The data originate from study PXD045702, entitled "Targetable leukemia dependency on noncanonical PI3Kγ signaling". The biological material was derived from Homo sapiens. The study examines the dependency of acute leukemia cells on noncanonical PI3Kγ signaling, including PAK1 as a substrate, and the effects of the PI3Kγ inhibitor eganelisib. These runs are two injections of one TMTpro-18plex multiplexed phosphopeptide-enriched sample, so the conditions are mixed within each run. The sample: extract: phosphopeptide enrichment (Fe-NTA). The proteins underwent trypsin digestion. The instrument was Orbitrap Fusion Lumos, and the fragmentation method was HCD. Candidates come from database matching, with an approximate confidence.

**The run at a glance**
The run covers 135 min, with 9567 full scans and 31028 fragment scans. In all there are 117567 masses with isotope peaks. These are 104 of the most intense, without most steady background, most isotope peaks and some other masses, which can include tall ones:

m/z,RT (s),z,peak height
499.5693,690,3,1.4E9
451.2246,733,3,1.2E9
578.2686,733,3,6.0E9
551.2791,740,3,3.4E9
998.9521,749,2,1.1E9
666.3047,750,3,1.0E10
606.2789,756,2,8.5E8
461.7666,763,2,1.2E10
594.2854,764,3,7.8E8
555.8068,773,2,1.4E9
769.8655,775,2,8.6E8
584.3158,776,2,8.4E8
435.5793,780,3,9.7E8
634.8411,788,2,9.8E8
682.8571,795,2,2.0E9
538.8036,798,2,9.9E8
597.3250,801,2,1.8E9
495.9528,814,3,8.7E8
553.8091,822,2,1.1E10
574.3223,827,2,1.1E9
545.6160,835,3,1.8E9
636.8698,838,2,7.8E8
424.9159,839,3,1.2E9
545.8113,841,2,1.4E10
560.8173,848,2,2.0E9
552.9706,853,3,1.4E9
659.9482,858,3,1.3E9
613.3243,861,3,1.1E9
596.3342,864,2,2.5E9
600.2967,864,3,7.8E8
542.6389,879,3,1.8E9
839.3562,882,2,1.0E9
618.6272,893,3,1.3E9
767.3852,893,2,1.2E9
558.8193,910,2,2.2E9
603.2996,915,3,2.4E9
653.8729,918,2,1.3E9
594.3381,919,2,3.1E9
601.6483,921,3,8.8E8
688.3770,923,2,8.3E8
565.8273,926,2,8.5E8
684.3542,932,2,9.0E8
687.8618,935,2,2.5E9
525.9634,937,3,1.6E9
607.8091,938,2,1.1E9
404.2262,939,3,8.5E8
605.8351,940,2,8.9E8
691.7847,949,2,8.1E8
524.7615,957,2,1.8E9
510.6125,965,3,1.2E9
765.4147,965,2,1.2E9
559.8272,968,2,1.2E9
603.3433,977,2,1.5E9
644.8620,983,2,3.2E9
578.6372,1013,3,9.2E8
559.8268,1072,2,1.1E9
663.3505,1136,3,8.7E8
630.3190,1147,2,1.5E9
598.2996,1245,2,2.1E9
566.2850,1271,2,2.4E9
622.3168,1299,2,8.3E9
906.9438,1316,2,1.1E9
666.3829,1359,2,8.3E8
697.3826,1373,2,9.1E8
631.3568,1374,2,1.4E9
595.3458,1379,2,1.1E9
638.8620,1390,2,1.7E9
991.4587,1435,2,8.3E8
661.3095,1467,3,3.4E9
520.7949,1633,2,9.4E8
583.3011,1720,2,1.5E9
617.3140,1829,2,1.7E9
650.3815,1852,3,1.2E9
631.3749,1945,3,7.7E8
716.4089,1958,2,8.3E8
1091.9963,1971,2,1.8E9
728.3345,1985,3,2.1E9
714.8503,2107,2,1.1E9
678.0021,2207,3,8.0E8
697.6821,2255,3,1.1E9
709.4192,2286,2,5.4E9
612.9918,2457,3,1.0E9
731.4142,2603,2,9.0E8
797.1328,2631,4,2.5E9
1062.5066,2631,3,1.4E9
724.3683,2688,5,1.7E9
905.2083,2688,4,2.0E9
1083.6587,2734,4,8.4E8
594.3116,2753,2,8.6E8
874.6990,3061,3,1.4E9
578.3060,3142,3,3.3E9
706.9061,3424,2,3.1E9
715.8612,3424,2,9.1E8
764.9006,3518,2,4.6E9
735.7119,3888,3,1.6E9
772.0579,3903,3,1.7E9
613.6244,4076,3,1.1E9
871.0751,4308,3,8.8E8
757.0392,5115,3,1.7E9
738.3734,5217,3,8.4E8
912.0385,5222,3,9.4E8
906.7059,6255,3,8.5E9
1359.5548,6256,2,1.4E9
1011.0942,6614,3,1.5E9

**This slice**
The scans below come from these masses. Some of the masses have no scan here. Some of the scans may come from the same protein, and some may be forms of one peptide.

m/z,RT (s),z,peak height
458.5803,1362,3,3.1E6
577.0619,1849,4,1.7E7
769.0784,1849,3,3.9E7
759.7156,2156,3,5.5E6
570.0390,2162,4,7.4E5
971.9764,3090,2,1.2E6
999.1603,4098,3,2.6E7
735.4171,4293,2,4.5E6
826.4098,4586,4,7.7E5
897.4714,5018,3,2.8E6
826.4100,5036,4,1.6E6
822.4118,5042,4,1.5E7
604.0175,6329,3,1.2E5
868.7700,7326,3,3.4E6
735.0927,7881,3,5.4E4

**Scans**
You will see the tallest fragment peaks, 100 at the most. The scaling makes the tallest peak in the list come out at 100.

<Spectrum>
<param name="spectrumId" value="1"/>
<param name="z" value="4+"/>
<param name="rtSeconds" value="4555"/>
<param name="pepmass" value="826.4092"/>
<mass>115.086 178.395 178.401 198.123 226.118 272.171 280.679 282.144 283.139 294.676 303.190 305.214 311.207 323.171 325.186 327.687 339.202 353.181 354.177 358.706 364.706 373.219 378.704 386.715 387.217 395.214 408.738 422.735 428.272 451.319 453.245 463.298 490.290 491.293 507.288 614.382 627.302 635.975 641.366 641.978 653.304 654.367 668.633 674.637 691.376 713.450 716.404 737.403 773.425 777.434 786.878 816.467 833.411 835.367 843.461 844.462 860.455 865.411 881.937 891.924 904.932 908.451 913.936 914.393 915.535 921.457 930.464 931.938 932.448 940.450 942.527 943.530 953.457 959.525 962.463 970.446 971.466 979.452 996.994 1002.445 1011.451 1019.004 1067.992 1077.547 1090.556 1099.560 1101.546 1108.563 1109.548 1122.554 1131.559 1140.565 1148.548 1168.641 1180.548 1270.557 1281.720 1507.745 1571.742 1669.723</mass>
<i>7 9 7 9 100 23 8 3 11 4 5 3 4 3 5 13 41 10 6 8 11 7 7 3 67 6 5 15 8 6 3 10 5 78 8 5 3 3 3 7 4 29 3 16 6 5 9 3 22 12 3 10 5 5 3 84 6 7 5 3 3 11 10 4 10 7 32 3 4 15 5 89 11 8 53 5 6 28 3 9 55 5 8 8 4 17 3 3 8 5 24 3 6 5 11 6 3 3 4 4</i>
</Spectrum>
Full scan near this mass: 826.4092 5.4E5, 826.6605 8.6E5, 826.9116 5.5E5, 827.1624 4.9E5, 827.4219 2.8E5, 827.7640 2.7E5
Peak annotations:
272.171 → y2 +PR
428.272 → y3 +R
654.367 → y5 +PE
327.687 → y5++
1669.723 → y14
914.393 → y16++ +SA
1011.451 → y18++ +PP
674.637 → y18+++
1067.992 → y19++ +L
1180.548 → y21++ +PQ
491.293 → b1 +(+304.21)-W
716.404 → b3 +PQ
773.425 → b4 +G
844.462 → b5 +A
943.530 → b6 +V
1168.641 → b8 +PQ
1281.720 → b9 +L
737.403 → y6-H3PO4
1571.742 → y14-H3PO4
865.411 → y16-H3PO4++
913.936 → y17-H3PO4++
962.463 → y18-H3PO4++
979.452 → y18-CH4SO++
1002.445 → y18-H2O++
1019.004 → y19-H3PO4++
1131.559 → y21-H3PO4++
1148.548 → y21-CH4SO++
463.298 → a1
816.467 → a5
915.535 → a6
1101.546 → prec+++
198.123 → int PQ-CO
226.118 → int PQ
282.144 → int PPS
283.139 → int PQG
325.186 → int VPQ
339.202 → int PQL
353.181 → int PPSA
354.177 → int PQGA
453.245 → int PQGAV
305.214 → cleaved tag
Peptide matches:
1. (+304.21)-WPQGAVPQLPPSAPATSEM(+15.99)TTT(+79.97)PERPR	40%
2. (+304.21)-WPQGAVPQLPPSAPATS(+79.97)EM(+15.99)TTTPERPR	30%
3. (+304.21)-WPQGAVPQLPPSAPATSEM(+15.99)TT(+79.97)TPERPR	10%
4. (+304.21)-WPQGAVPQLPPSAPAT(+79.97)SEM(+15.99)TTTPERPR	10%
Same sequence; the site is what is uncertain.
Protein: Multifunctional protein CAD (CAD, P27708)

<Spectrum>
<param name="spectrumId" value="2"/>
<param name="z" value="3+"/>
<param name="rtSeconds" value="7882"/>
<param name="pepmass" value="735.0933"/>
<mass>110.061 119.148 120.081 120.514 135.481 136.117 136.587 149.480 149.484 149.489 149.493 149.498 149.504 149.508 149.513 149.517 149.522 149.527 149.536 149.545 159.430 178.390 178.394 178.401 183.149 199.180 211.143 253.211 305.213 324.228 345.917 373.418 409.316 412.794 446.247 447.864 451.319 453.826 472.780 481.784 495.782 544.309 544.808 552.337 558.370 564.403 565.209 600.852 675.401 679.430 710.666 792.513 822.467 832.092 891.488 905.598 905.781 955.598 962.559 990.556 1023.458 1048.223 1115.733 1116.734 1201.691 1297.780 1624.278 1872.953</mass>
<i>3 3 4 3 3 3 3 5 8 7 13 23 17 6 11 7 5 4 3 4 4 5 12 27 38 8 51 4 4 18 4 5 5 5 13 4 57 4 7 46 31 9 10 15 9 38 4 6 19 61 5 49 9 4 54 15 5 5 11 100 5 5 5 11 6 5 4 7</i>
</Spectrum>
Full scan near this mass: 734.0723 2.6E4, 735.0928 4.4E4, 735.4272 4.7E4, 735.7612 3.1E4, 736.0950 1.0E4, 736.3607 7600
Peak annotations:
451.319 → y1 +K(+304.21)
564.403 → y2 +I
679.430 → y3 +D
792.513 → y4 +I
905.598 → y5 +I
1115.733 → y7 +PL
558.370 → y7++
675.401 → b4
822.467 → b5 +F
891.488 → b6-H3PO4
990.556 → b7-H3PO4
183.149 → int PL-CO
211.143 → int PL
324.228 → int PLI
552.337 → int PLIID
120.081 → immonium F
305.213 → cleaved tag
Peptide matches:
1. (+304.21)-LAADFS(+79.97)VPLIIDIK(+304.21)	99%
Protein: Multifunctional protein CAD (CAD, P27708)

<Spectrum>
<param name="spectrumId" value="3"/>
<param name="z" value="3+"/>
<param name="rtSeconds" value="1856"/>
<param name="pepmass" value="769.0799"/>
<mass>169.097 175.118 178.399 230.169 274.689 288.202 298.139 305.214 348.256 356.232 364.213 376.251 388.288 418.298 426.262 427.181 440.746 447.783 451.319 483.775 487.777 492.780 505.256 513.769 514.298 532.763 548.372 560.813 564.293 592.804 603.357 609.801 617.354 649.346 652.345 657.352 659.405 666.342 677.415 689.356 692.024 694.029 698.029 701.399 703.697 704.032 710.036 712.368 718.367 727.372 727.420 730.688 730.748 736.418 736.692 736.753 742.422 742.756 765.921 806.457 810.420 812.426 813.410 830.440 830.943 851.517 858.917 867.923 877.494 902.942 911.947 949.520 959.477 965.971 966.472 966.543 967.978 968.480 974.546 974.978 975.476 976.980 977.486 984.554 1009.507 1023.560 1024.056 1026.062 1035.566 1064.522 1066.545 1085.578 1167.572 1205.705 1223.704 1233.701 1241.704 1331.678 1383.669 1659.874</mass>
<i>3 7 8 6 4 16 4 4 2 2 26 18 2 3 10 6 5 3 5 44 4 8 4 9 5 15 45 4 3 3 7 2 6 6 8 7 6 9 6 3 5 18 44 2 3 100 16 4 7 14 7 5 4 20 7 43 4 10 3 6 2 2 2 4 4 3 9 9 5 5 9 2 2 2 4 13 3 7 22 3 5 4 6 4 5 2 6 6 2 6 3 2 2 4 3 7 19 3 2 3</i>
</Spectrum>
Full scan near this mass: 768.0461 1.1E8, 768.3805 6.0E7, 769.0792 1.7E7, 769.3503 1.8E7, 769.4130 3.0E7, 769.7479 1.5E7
Peak annotations:
451.319 → y1 +K(+304.21)
548.372 → y2 +P
274.689 → y2++
677.415 → y3 +E
806.457 → y4 +E
877.494 → y5 +A
974.546 → y6 +P
487.777 → y6++
1241.704 → y9 +PGL
418.298 → b1 +(+304.21)-I
356.232 → b3++ +HR
1064.522 → b6 +AS(+79.97)D
532.763 → b6++
609.801 → b8++ +PG
1331.678 → b9 +L
666.342 → b9++
659.405 → y3-H2O
1223.704 → y9-H2O
851.517 → b5-H3PO4
426.262 → b5-H3PO4++
966.543 → b6-H3PO4
483.775 → b6-H3PO4++
560.813 → b8-H3PO4++
1233.701 → b9-H3PO4
617.354 → b9-H3PO4++
701.399 → b11-H3PO4++
765.921 → b12-H3PO4++
1659.874 → b13-H3PO4
830.440 → b13-H3PO4++
736.418 → prec-H3PO4+++
298.139 → int PAE
427.181 → int PAEE
305.214 → cleaved tag
736.753 → prec-H3PO4+++ iso1
830.943 → b13-H3PO4++ iso1
Peptide matches:
1. (+304.21)-IHRAS(+79.97)DPGLPAEEPK(+304.21)	99%
Protein: Multifunctional protein CAD (CAD, P27708)

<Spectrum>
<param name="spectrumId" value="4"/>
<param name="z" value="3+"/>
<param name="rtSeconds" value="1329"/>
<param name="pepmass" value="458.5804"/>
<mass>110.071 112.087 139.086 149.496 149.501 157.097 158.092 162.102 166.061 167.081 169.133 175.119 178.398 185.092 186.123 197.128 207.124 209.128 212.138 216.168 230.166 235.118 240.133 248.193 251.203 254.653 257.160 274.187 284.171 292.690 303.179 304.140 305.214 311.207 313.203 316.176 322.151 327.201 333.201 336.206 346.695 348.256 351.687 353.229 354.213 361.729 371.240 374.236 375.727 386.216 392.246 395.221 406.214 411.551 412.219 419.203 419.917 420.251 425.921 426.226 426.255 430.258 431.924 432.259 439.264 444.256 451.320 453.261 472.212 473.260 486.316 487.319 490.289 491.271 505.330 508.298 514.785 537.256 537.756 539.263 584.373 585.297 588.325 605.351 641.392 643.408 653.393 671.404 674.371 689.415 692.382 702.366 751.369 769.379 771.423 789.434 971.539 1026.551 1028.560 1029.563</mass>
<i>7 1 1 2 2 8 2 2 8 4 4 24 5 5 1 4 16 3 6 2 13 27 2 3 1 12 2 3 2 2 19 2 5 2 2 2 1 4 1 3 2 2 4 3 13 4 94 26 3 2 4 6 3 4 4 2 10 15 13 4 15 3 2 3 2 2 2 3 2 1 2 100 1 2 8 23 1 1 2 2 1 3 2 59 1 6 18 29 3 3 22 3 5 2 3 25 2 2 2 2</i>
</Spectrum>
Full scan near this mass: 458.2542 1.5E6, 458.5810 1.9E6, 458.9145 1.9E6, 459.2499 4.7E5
Peak annotations:
175.119 → y1 +R
274.187 → y2 +V
371.240 → y3 +P
186.123 → y3++
508.298 → y4 +H
254.653 → y4++
605.351 → y5 +P
303.179 → y5++
692.382 → y6 +S
346.695 → y6++
789.434 → y7 +P
395.221 → y7++
472.212 → b1 +(+304.21)-S(+79.97)
585.297 → b2 +L
769.379 → b4 +PS
158.092 → y1-NH3
257.160 → y2-NH3
353.229 → y3-H2O
354.213 → y3-NH3
490.289 → y4-H2O
491.271 → y4-NH3
588.325 → y5-NH3
674.371 → y6-H2O
771.423 → y7-H2O
386.216 → y7-H2O++
487.319 → b2-H3PO4
584.373 → b3-H3PO4
671.404 → b4-H3PO4
751.369 → b4-H2O
453.261 → b6-H3PO4++
425.921 → prec-H3PO4+++
157.097 → int PS-CO
167.081 → int PS-H2O
169.133 → int PV-CO
185.092 → int PS
197.128 → int PV
207.124 → int PH-CO
235.118 → int PH
304.140 → int SPH-H2O
322.151 → int SPH
419.203 → int PSPH
110.071 → immonium H
112.087 → immonium R-NH3
305.214 → cleaved tag
426.255 → prec-H3PO4+++ iso1
Peptide matches:
1. (+304.21)-S(+79.97)LPSPHPVR	99%
Protein: Centromere-associated protein E (CENPE, Q02224)

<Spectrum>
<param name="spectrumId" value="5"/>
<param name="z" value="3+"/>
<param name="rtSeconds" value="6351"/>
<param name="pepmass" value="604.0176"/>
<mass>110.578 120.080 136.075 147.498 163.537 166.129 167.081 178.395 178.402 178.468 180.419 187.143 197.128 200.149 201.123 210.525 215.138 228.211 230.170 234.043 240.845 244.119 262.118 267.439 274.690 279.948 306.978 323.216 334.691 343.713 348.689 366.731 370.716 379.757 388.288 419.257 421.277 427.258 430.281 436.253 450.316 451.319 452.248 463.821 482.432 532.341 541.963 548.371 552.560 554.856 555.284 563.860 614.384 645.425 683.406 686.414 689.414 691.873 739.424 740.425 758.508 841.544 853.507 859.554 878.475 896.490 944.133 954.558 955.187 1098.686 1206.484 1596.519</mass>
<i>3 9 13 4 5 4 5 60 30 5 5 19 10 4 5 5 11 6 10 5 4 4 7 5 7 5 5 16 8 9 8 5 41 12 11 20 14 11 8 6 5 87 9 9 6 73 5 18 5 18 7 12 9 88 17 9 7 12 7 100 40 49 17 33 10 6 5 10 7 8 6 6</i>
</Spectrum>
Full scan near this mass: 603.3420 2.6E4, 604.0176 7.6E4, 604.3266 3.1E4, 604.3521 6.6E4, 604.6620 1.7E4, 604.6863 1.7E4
Peak annotations:
451.319 → y1 +K(+304.21)
614.384 → y2 +Y
419.257 → b1 +(+304.21)-N
532.341 → b2 +I
645.425 → b3 +L
758.508 → b4 +L
859.554 → b5 +T
683.406 → y3-H3PO4
740.425 → y4-H3PO4
370.716 → y4-H3PO4++
853.507 → y5-H3PO4
427.258 → y5-H3PO4++
954.558 → y6-H3PO4
841.544 → b5-H2O
1098.686 → b8-H3PO4
187.143 → int LT-CO
197.128 → int LT-H2O
215.138 → int LT
136.075 → immonium Y
Peptide matches:
1. (+304.21)-NILLTIGS(+79.97)YK(+304.21)	99%
Protein: Multifunctional protein CAD (CAD, P27708)

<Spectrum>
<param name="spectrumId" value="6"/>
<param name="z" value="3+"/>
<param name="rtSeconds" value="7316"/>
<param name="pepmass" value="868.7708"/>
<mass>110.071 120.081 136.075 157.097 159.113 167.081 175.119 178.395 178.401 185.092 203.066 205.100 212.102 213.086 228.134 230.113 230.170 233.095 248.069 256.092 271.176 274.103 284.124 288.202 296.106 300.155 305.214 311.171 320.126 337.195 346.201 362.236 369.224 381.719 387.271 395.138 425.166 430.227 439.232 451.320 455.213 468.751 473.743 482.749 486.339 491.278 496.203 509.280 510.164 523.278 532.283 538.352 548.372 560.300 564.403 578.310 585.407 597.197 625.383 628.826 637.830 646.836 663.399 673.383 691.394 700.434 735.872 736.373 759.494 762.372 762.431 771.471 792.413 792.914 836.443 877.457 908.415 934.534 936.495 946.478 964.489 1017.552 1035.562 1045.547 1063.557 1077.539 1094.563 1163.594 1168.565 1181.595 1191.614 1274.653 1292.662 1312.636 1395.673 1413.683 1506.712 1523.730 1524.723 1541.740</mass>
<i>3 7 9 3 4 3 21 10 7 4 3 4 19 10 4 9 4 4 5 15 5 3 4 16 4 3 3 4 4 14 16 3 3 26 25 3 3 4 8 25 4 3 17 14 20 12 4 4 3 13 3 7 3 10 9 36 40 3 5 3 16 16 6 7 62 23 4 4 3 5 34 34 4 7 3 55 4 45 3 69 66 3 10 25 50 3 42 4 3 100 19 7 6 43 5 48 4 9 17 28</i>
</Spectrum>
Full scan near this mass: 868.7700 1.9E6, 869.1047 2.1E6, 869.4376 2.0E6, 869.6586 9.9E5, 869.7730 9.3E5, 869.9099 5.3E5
Peak annotations:
175.119 → y1 +R
288.202 → y2 +L
387.271 → y3 +V
486.339 → y4 +V
585.407 → y5 +V
700.434 → y6 +D
771.471 → y7 +A
934.534 → y8 +Y
1094.563 → y9 +C(+57.02)
1181.595 → y10 +S
1312.636 → y11 +M
1413.683 → y12 +T
1541.740 → y13 +Q
362.236 → b1 +(+304.21)-G
491.278 → b2 +E
578.310 → b3 +S
691.394 → b4 +L
762.431 → b5 +A
877.457 → b6 +D
964.489 → b7 +S
1063.557 → b8 +V
1191.614 → b9 +Q
1292.662 → b10 +T
271.176 → y2-NH3
1077.539 → y9-NH3
1163.594 → y10-H2O
1395.673 → y12-H2O
1523.730 → y13-H2O
1524.723 → y13-NH3
762.372 → y13-H2O++
560.300 → b3-H2O
673.383 → b4-H2O
946.478 → b7-H2O
1045.547 → b8-H2O
1274.653 → b10-H2O
663.399 → a4
936.495 → a7
1035.562 → a8
203.066 → int DS
205.100 → int TM-CO
212.102 → int QT-H2O
228.134 → int VQ
230.113 → int QT
233.095 → int TM
248.069 → int SC(+57.02)
256.092 → int ADS-H2O
274.103 → int ADS
300.155 → int LAD
320.126 → int TMS
395.138 → int C(+57.02)YA
510.164 → int C(+57.02)YAD
136.075 → immonium Y
305.214 → cleaved tag
Peptide matches:
1. (+304.21)-GESLADSVQTMSC(+57.02)YADVVVLR	99%
Protein: Multifunctional protein CAD (CAD, P27708)

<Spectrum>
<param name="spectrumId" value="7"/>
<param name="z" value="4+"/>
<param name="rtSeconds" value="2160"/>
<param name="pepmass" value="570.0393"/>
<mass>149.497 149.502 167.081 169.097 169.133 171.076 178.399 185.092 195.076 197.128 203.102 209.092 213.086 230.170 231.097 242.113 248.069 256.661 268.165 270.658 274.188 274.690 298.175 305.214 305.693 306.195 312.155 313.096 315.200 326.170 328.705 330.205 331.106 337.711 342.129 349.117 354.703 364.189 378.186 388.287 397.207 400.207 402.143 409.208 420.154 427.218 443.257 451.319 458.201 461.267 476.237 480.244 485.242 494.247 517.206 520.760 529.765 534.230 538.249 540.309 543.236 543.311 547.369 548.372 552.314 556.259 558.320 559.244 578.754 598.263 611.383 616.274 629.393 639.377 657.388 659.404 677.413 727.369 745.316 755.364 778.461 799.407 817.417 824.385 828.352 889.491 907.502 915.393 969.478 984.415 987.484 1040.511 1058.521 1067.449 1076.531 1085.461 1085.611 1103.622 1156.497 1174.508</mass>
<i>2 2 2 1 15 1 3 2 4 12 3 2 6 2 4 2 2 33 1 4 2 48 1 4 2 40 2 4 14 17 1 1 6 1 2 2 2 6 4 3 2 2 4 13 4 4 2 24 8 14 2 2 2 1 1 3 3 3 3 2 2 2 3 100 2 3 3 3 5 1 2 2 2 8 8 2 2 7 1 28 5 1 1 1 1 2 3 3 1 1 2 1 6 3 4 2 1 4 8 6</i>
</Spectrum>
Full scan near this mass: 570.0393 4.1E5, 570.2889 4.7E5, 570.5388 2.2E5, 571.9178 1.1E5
Peak annotations:
451.319 → y1 +K(+304.21)
548.372 → y2 +P
274.690 → y2++
677.413 → y3 +E
778.461 → y4 +T
907.502 → y5 +E
1103.622 → y7 +PV
552.314 → y7++
559.244 → b2 +(+304.21)-SS(+79.97)
755.364 → b4 +PV
915.393 → b5 +C(+57.02)
1174.508 → b8 +STA
659.404 → y3-H2O
330.205 → y3-H2O++
889.491 → y5-H2O
1085.611 → y7-H2O
543.311 → y7-H2O++
461.267 → b2-H3PO4
558.320 → b3-H3PO4
657.388 → b4-H3PO4
817.417 → b5-H3PO4
984.415 → b6-H2O
1085.461 → b7-H2O
1076.531 → b8-H3PO4
1156.497 → b8-H2O
727.369 → a4
169.097 → int AP
169.133 → int PV-CO
197.128 → int PV
203.102 → int ET-CO
213.086 → int ET-H2O
231.097 → int ET
248.069 → int C(+57.02)S
268.165 → int APV
326.170 → int PVE
331.106 → int C(+57.02)ST-H2O
349.117 → int C(+57.02)ST
397.207 → int APVE
420.154 → int C(+57.02)STA
427.218 → int PVET
556.259 → int PVETE
616.274 → int PVC(+57.02)STA
305.214 → cleaved tag
Peptide matches:
1. (+304.21)-SS(+79.97)PVC(+57.02)STAPVETEPK(+304.21)	85%
2. (+304.21)-S(+79.97)SPVC(+57.02)STAPVETEPK(+304.21)	15%
Same sequence; the site is what is uncertain.
Protein: Autophagy-related protein 2 homolog B (ATG2B, Q96BY7)

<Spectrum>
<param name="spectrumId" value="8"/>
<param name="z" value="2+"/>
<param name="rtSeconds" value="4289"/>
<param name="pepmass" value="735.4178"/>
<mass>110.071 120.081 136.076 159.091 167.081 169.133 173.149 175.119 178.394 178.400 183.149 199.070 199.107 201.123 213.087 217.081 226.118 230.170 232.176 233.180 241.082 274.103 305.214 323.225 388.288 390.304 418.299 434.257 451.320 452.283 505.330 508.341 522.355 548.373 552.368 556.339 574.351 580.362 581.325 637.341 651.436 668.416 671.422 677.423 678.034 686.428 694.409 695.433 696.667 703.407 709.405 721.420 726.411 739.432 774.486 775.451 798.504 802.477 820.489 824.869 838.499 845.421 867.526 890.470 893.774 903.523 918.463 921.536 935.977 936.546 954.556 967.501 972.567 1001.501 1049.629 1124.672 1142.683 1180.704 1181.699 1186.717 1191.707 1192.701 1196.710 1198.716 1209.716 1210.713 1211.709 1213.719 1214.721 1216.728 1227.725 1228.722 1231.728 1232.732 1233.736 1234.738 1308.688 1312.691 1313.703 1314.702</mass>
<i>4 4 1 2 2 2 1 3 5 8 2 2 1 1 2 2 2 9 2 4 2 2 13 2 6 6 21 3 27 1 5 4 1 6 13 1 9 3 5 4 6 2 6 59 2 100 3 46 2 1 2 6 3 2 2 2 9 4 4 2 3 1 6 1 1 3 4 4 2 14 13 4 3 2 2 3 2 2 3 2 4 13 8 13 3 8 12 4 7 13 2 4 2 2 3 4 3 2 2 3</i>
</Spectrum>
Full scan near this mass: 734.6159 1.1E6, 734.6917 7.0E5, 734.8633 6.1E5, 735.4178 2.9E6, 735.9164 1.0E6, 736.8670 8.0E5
Peak annotations:
451.320 → y1 +K(+304.21)
552.368 → y2 +T
651.436 → y3 +V
798.504 → y4 +F
418.299 → b1 +(+304.21)-L
505.330 → b2 +S
918.463 → b5 +S(+79.97)FV
867.526 → y5-H3PO4
954.556 → y6-H3PO4
574.351 → b3-H3PO4
721.420 → b4-H3PO4
820.489 → b5-H3PO4
921.536 → b6-H3PO4
1001.501 → b6-H2O
390.304 → a1
890.470 → a5
686.428 → prec-H3PO4++
726.411 → prec-H2O++
120.081 → immonium F
305.214 → cleaved tag
Peptide matches:
1. (+304.21)-LSS(+79.97)FVTK(+304.21)	99%
Protein: Multifunctional protein CAD (CAD, P27708) (or a close relative)

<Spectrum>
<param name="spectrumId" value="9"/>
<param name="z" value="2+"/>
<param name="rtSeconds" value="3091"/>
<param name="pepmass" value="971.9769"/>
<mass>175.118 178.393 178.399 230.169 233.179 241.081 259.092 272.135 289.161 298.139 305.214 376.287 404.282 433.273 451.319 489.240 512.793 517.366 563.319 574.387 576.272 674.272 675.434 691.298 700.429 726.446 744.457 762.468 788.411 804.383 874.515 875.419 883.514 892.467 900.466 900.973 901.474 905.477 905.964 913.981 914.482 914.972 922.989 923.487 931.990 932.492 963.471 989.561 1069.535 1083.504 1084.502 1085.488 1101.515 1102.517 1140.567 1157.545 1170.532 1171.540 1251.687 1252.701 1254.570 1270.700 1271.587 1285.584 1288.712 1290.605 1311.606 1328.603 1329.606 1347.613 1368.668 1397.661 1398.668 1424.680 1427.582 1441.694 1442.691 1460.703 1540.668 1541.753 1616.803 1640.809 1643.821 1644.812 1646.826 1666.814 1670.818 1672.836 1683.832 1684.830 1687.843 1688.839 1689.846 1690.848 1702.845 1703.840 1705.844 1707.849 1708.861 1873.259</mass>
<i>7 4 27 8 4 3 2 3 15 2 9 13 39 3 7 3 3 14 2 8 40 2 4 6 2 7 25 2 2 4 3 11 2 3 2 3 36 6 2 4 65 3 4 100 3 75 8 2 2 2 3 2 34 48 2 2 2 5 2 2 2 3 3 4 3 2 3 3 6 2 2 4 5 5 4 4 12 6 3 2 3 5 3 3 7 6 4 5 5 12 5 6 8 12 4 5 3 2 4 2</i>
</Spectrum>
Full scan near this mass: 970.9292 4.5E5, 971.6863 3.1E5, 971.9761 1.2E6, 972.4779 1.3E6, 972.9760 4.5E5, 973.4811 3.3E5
Peak annotations:
175.118 → y1 +R
289.161 → y2 +N
489.240 → y4 +AE
576.272 → y5 +S
691.298 → y6 +D
804.383 → y7 +I
875.419 → y8 +A
1101.515 → y10 +PE
404.282 → b1 +(+304.21)-V
517.366 → b2 +L
574.387 → b3 +G
675.434 → b4 +T
272.135 → y2-NH3
674.272 → y6-NH3
1083.504 → y10-H2O
1170.532 → y11-H3PO4
1271.587 → y12-H3PO4
1328.603 → y13-H3PO4
1441.694 → y14-H3PO4
744.457 → b5-H3PO4
376.287 → a1
922.989 → prec-H3PO4++
298.139 → int PEA
305.214 → cleaved tag
Peptide matches:
1. (+304.21)-VLGTS(+79.97)PEAIDSAENR	99%
Protein: Multifunctional protein CAD (CAD, P27708)

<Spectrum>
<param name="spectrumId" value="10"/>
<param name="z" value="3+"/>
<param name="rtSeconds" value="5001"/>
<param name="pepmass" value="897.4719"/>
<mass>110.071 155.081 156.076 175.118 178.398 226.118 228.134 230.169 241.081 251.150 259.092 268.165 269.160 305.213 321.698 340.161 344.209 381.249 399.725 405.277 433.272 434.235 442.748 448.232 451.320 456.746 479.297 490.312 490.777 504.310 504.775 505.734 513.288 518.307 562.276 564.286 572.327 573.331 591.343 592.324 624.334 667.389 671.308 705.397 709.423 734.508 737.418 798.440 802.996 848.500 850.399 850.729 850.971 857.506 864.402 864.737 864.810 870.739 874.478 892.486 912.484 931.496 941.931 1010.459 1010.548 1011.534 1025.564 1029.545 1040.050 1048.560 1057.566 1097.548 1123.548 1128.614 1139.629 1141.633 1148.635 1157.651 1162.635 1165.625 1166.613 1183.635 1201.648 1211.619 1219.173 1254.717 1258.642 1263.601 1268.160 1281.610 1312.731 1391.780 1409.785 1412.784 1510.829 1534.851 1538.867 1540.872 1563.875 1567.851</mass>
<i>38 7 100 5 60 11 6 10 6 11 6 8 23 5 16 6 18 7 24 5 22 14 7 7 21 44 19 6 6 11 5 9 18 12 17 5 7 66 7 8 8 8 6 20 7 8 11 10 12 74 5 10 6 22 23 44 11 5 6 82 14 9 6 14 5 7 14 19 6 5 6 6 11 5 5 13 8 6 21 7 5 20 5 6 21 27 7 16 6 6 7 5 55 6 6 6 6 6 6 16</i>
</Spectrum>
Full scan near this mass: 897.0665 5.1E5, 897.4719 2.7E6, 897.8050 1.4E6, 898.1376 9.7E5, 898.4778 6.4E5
Peak annotations:
156.076 → y1 +H
269.160 → y2 +L
479.297 → y4 +PL
892.486 → y8
1029.545 → y9 +H
1312.731 → y12 +GLL
1409.785 → y13 +P
705.397 → y13++
1510.829 → y14 +T
1567.851 → y15 +G
1010.548 → y19++
433.272 → b1 +(+304.21)-Q
504.310 → b2 +A
671.308 → b3 +S(+79.97)
1010.459 → b6 +PQN
1123.548 → b7 +L
1281.610 → b9 +GT
1211.619 → b20++
1268.160 → b21++ +L
251.150 → y2-H2O
874.478 → y8-H2O
1011.534 → y9-H2O
1391.780 → y13-H2O
573.331 → b3-H3PO4
798.440 → b5-H3PO4
912.484 → b6-H3PO4
1025.564 → b7-H3PO4
1183.635 → b9-H3PO4
1263.601 → b9-H2O
1563.875 → b13-H3PO4
850.971 → b14-H3PO4++
1057.566 → b18-H3PO4++
1097.548 → b18-H2O++
1162.635 → b20-H3PO4++
1219.173 → b21-H3PO4++
405.277 → a1
864.810 → prec-H3PO4+++
155.081 → int PG
226.118 → int PQ
228.134 → int NL
268.165 → int PGL
340.161 → int PQN
381.249 → int PGLL
518.307 → int PGLLH
624.334 → int PQTSPL
110.071 → immonium H
305.213 → cleaved tag
Peptide matches:
1. (+304.21)-QAS(+79.97)PQNLGTPGLLHPQTSPLLH	99%
Protein: Multifunctional protein CAD (CAD, P27708)

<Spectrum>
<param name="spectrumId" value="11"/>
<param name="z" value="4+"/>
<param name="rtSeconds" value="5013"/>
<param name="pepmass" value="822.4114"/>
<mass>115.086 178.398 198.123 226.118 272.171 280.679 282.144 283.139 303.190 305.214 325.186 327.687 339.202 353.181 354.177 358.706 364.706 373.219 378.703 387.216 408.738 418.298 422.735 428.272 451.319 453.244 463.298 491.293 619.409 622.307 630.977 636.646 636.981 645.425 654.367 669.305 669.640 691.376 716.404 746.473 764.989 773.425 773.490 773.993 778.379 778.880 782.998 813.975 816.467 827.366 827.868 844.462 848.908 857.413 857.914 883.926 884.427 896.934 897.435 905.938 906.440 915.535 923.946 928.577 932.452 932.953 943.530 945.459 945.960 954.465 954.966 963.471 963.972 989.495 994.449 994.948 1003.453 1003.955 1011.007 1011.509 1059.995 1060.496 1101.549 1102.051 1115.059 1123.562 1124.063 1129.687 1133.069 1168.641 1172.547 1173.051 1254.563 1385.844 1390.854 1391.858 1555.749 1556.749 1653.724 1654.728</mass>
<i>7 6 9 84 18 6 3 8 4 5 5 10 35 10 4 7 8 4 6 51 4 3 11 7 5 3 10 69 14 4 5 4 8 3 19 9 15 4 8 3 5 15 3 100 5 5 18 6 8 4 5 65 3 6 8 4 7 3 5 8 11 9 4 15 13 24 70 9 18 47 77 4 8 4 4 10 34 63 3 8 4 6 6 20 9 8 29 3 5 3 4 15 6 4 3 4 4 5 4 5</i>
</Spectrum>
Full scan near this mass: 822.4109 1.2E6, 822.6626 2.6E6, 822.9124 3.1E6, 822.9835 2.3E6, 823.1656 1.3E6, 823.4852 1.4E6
Peak annotations:
272.171 → y2 +PR
428.272 → y3 +R
654.367 → y5 +PE
327.687 → y5++
1653.724 → y14
827.366 → y14++
1003.453 → y18++
669.305 → y18+++
1059.995 → y19++ +L
1172.547 → y21++ +PQ
491.293 → b1 +(+304.21)-W
716.404 → b3 +PQ
773.425 → b4 +G
844.462 → b5 +A
943.530 → b6 +V
1168.641 → b8 +PQ
1556.749 → b26++
1555.749 → y14-H3PO4
778.379 → y14-H3PO4++
857.413 → y16-H3PO4++
905.938 → y17-H3PO4++
954.465 → y18-H3PO4++
994.449 → y18-H2O++
994.948 → y18-NH3++
1011.007 → y19-H3PO4++
1123.562 → y21-H3PO4++
463.298 → a1
816.467 → a5
915.535 → a6
282.144 → int PPS
283.139 → int PQG
325.186 → int VPQ
339.202 → int PQL
353.181 → int PPSA
354.177 → int PQGA
453.244 → int PQGAV
305.214 → cleaved tag
669.640 → y18+++ iso1
778.880 → y14-H3PO4++ iso1
827.868 → y14++ iso1
857.914 → y16-H3PO4++ iso1
906.440 → y17-H3PO4++ iso1
954.966 → y18-H3PO4++ iso1
1003.955 → y18++ iso1
1060.496 → y19++ iso1
1654.728 → y14 iso1
Peptide matches:
1. (+304.21)-WPQGAVPQLPPSAPATSEMTTT(+79.97)PERPR	35%
2. (+304.21)-WPQGAVPQLPPSAPATS(+79.97)EMTTTPERPR	30%
3. (+304.21)-WPQGAVPQLPPSAPATSEMTT(+79.97)TPERPR	10%
4. (+304.21)-WPQGAVPQLPPSAPAT(+79.97)SEMTTTPERPR	10%
Same sequence; the site is what is uncertain.
Protein: Multifunctional protein CAD (CAD, P27708)

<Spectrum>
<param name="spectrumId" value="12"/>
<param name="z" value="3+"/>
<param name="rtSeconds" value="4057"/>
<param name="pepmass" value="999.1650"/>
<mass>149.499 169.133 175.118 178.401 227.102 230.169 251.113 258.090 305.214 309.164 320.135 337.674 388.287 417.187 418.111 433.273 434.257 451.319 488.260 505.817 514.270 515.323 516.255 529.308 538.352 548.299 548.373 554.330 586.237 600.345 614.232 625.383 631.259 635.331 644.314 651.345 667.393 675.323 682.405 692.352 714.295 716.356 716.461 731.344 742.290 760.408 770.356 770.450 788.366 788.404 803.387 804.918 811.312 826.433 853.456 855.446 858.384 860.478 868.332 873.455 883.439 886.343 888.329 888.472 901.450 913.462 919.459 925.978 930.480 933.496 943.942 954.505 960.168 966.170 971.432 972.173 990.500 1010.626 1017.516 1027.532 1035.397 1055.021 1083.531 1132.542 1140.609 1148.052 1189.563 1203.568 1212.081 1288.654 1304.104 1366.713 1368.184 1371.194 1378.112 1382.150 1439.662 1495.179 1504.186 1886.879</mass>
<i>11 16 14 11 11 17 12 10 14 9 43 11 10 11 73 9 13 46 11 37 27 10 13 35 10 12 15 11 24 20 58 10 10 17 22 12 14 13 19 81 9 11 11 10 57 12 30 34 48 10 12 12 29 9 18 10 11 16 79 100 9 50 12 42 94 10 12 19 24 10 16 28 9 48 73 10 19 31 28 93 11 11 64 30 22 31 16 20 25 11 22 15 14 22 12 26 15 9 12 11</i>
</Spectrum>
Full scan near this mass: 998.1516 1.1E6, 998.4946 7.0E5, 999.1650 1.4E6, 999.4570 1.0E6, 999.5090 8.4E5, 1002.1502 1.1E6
Peak annotations: no assignments
Peptide matches: not identified

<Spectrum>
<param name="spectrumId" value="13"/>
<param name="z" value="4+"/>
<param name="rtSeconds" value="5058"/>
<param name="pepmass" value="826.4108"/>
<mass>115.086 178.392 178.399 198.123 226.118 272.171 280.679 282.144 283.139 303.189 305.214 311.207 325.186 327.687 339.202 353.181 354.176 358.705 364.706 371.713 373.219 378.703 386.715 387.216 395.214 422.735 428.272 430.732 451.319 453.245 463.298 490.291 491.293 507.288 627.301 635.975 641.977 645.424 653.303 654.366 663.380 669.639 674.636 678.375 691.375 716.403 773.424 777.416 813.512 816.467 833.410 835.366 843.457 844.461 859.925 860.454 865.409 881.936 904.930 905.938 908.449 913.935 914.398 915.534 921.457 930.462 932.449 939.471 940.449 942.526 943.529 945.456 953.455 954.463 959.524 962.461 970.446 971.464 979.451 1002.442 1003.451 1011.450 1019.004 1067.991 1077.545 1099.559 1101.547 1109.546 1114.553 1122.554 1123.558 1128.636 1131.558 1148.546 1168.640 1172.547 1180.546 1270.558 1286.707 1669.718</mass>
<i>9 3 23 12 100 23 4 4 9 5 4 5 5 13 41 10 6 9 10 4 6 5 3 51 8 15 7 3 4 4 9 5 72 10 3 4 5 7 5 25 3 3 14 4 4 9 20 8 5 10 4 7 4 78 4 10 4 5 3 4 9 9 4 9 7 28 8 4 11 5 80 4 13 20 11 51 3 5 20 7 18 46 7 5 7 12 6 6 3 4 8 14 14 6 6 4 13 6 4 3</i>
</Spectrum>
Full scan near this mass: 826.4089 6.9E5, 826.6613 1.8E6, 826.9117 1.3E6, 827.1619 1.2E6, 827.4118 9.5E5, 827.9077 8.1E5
Peak annotations:
272.171 → y2 +PR
428.272 → y3 +R
654.366 → y5 +PE
327.687 → y5++
1669.718 → y14
835.366 → y14++
914.398 → y16++ +SA
1011.450 → y18++ +PP
674.636 → y18+++
1067.991 → y19++ +L
1180.546 → y21++ +PQ
491.293 → b1 +(+304.21)-W
716.403 → b3 +PQ
773.424 → b4 +G
844.461 → b5 +A
943.529 → b6 +V
1168.640 → b8 +PQ
865.409 → y16-H3PO4++
913.935 → y17-H3PO4++
962.461 → y18-H3PO4++
979.451 → y18-CH4SO++
1002.442 → y18-H2O++
1019.004 → y19-H3PO4++
1131.558 → y21-H3PO4++
1148.546 → y21-CH4SO++
463.298 → a1
816.467 → a5
915.534 → a6
1101.547 → prec+++
198.123 → int PQ-CO
226.118 → int PQ
282.144 → int PPS
283.139 → int PQG
325.186 → int VPQ
339.202 → int PQL
353.181 → int PPSA
354.176 → int PQGA
453.245 → int PQGAV
305.214 → cleaved tag
Peptide matches:
1. (+304.21)-WPQGAVPQLPPSAPATS(+79.97)EM(+15.99)TTTPERPR	40%
2. (+304.21)-WPQGAVPQLPPSAPAT(+79.97)SEM(+15.99)TTTPERPR	15%
3. (+304.21)-WPQGAVPQLPPSAPATSEM(+15.99)TTT(+79.97)PERPR	15%
4. (+304.21)-WPQGAVPQLPPSAPATSEM(+15.99)T(+79.97)TTPERPR	15%
Same sequence; the site is what is uncertain.
Protein: Multifunctional protein CAD (CAD, P27708)

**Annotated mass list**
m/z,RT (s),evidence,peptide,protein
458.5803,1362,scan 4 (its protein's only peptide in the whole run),(+304.21)-S(+79.97)LPSPHPVR,CENPE (rests on one peptide)
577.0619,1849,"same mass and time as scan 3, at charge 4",(+304.21)-IHRAS(+79.97)DPGLPAEEPK(+304.21),CAD
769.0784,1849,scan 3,(+304.21)-IHRAS(+79.97)DPGLPAEEPK(+304.21),CAD
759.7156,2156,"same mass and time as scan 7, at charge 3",(+304.21)-SS(+79.97)PVC(+57.02)STAPVETEPK(+304.21) (site uncertain),ATG2B
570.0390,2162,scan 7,(+304.21)-SS(+79.97)PVC(+57.02)STAPVETEPK(+304.21) (site uncertain),ATG2B
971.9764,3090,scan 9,(+304.21)-VLGTS(+79.97)PEAIDSAENR,CAD
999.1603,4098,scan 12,unassigned,-
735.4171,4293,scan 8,(+304.21)-LSS(+79.97)FVTK(+304.21),CAD (or a close relative)
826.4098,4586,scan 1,(+304.21)-WPQGAVPQLPPSAPATSEM(+15.99)TTT(+79.97)PERPR (site uncertain),CAD
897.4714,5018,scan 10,(+304.21)-QAS(+79.97)PQNLGTPGLLHPQTSPLLH,CAD
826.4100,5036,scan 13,(+304.21)-WPQGAVPQLPPSAPATS(+79.97)EM(+15.99)TTTPERPR (site uncertain),CAD
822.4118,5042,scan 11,(+304.21)-WPQGAVPQLPPSAPATSEMTTT(+79.97)PERPR (site uncertain),CAD
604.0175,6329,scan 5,(+304.21)-NILLTIGS(+79.97)YK(+304.21),CAD
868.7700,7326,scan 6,(+304.21)-GESLADSVQTMSC(+57.02)YADVVVLR,CAD
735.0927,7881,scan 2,(+304.21)-LAADFS(+79.97)VPLIIDIK(+304.21),CAD

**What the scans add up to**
- Scans 1, 2, 3, 5, 6, 8, 9, 10, 11 and 13: 8 peptides of Multifunctional protein CAD (CAD, P27708). These scans cover residues 1034-1048, 1314-1323, 1405-1411, 1418-1431, 1812-1838, 1855-1869, 1898-1919 and 2004-2024 of its 2225 residues. 1 of the peptides could also come from a close relative.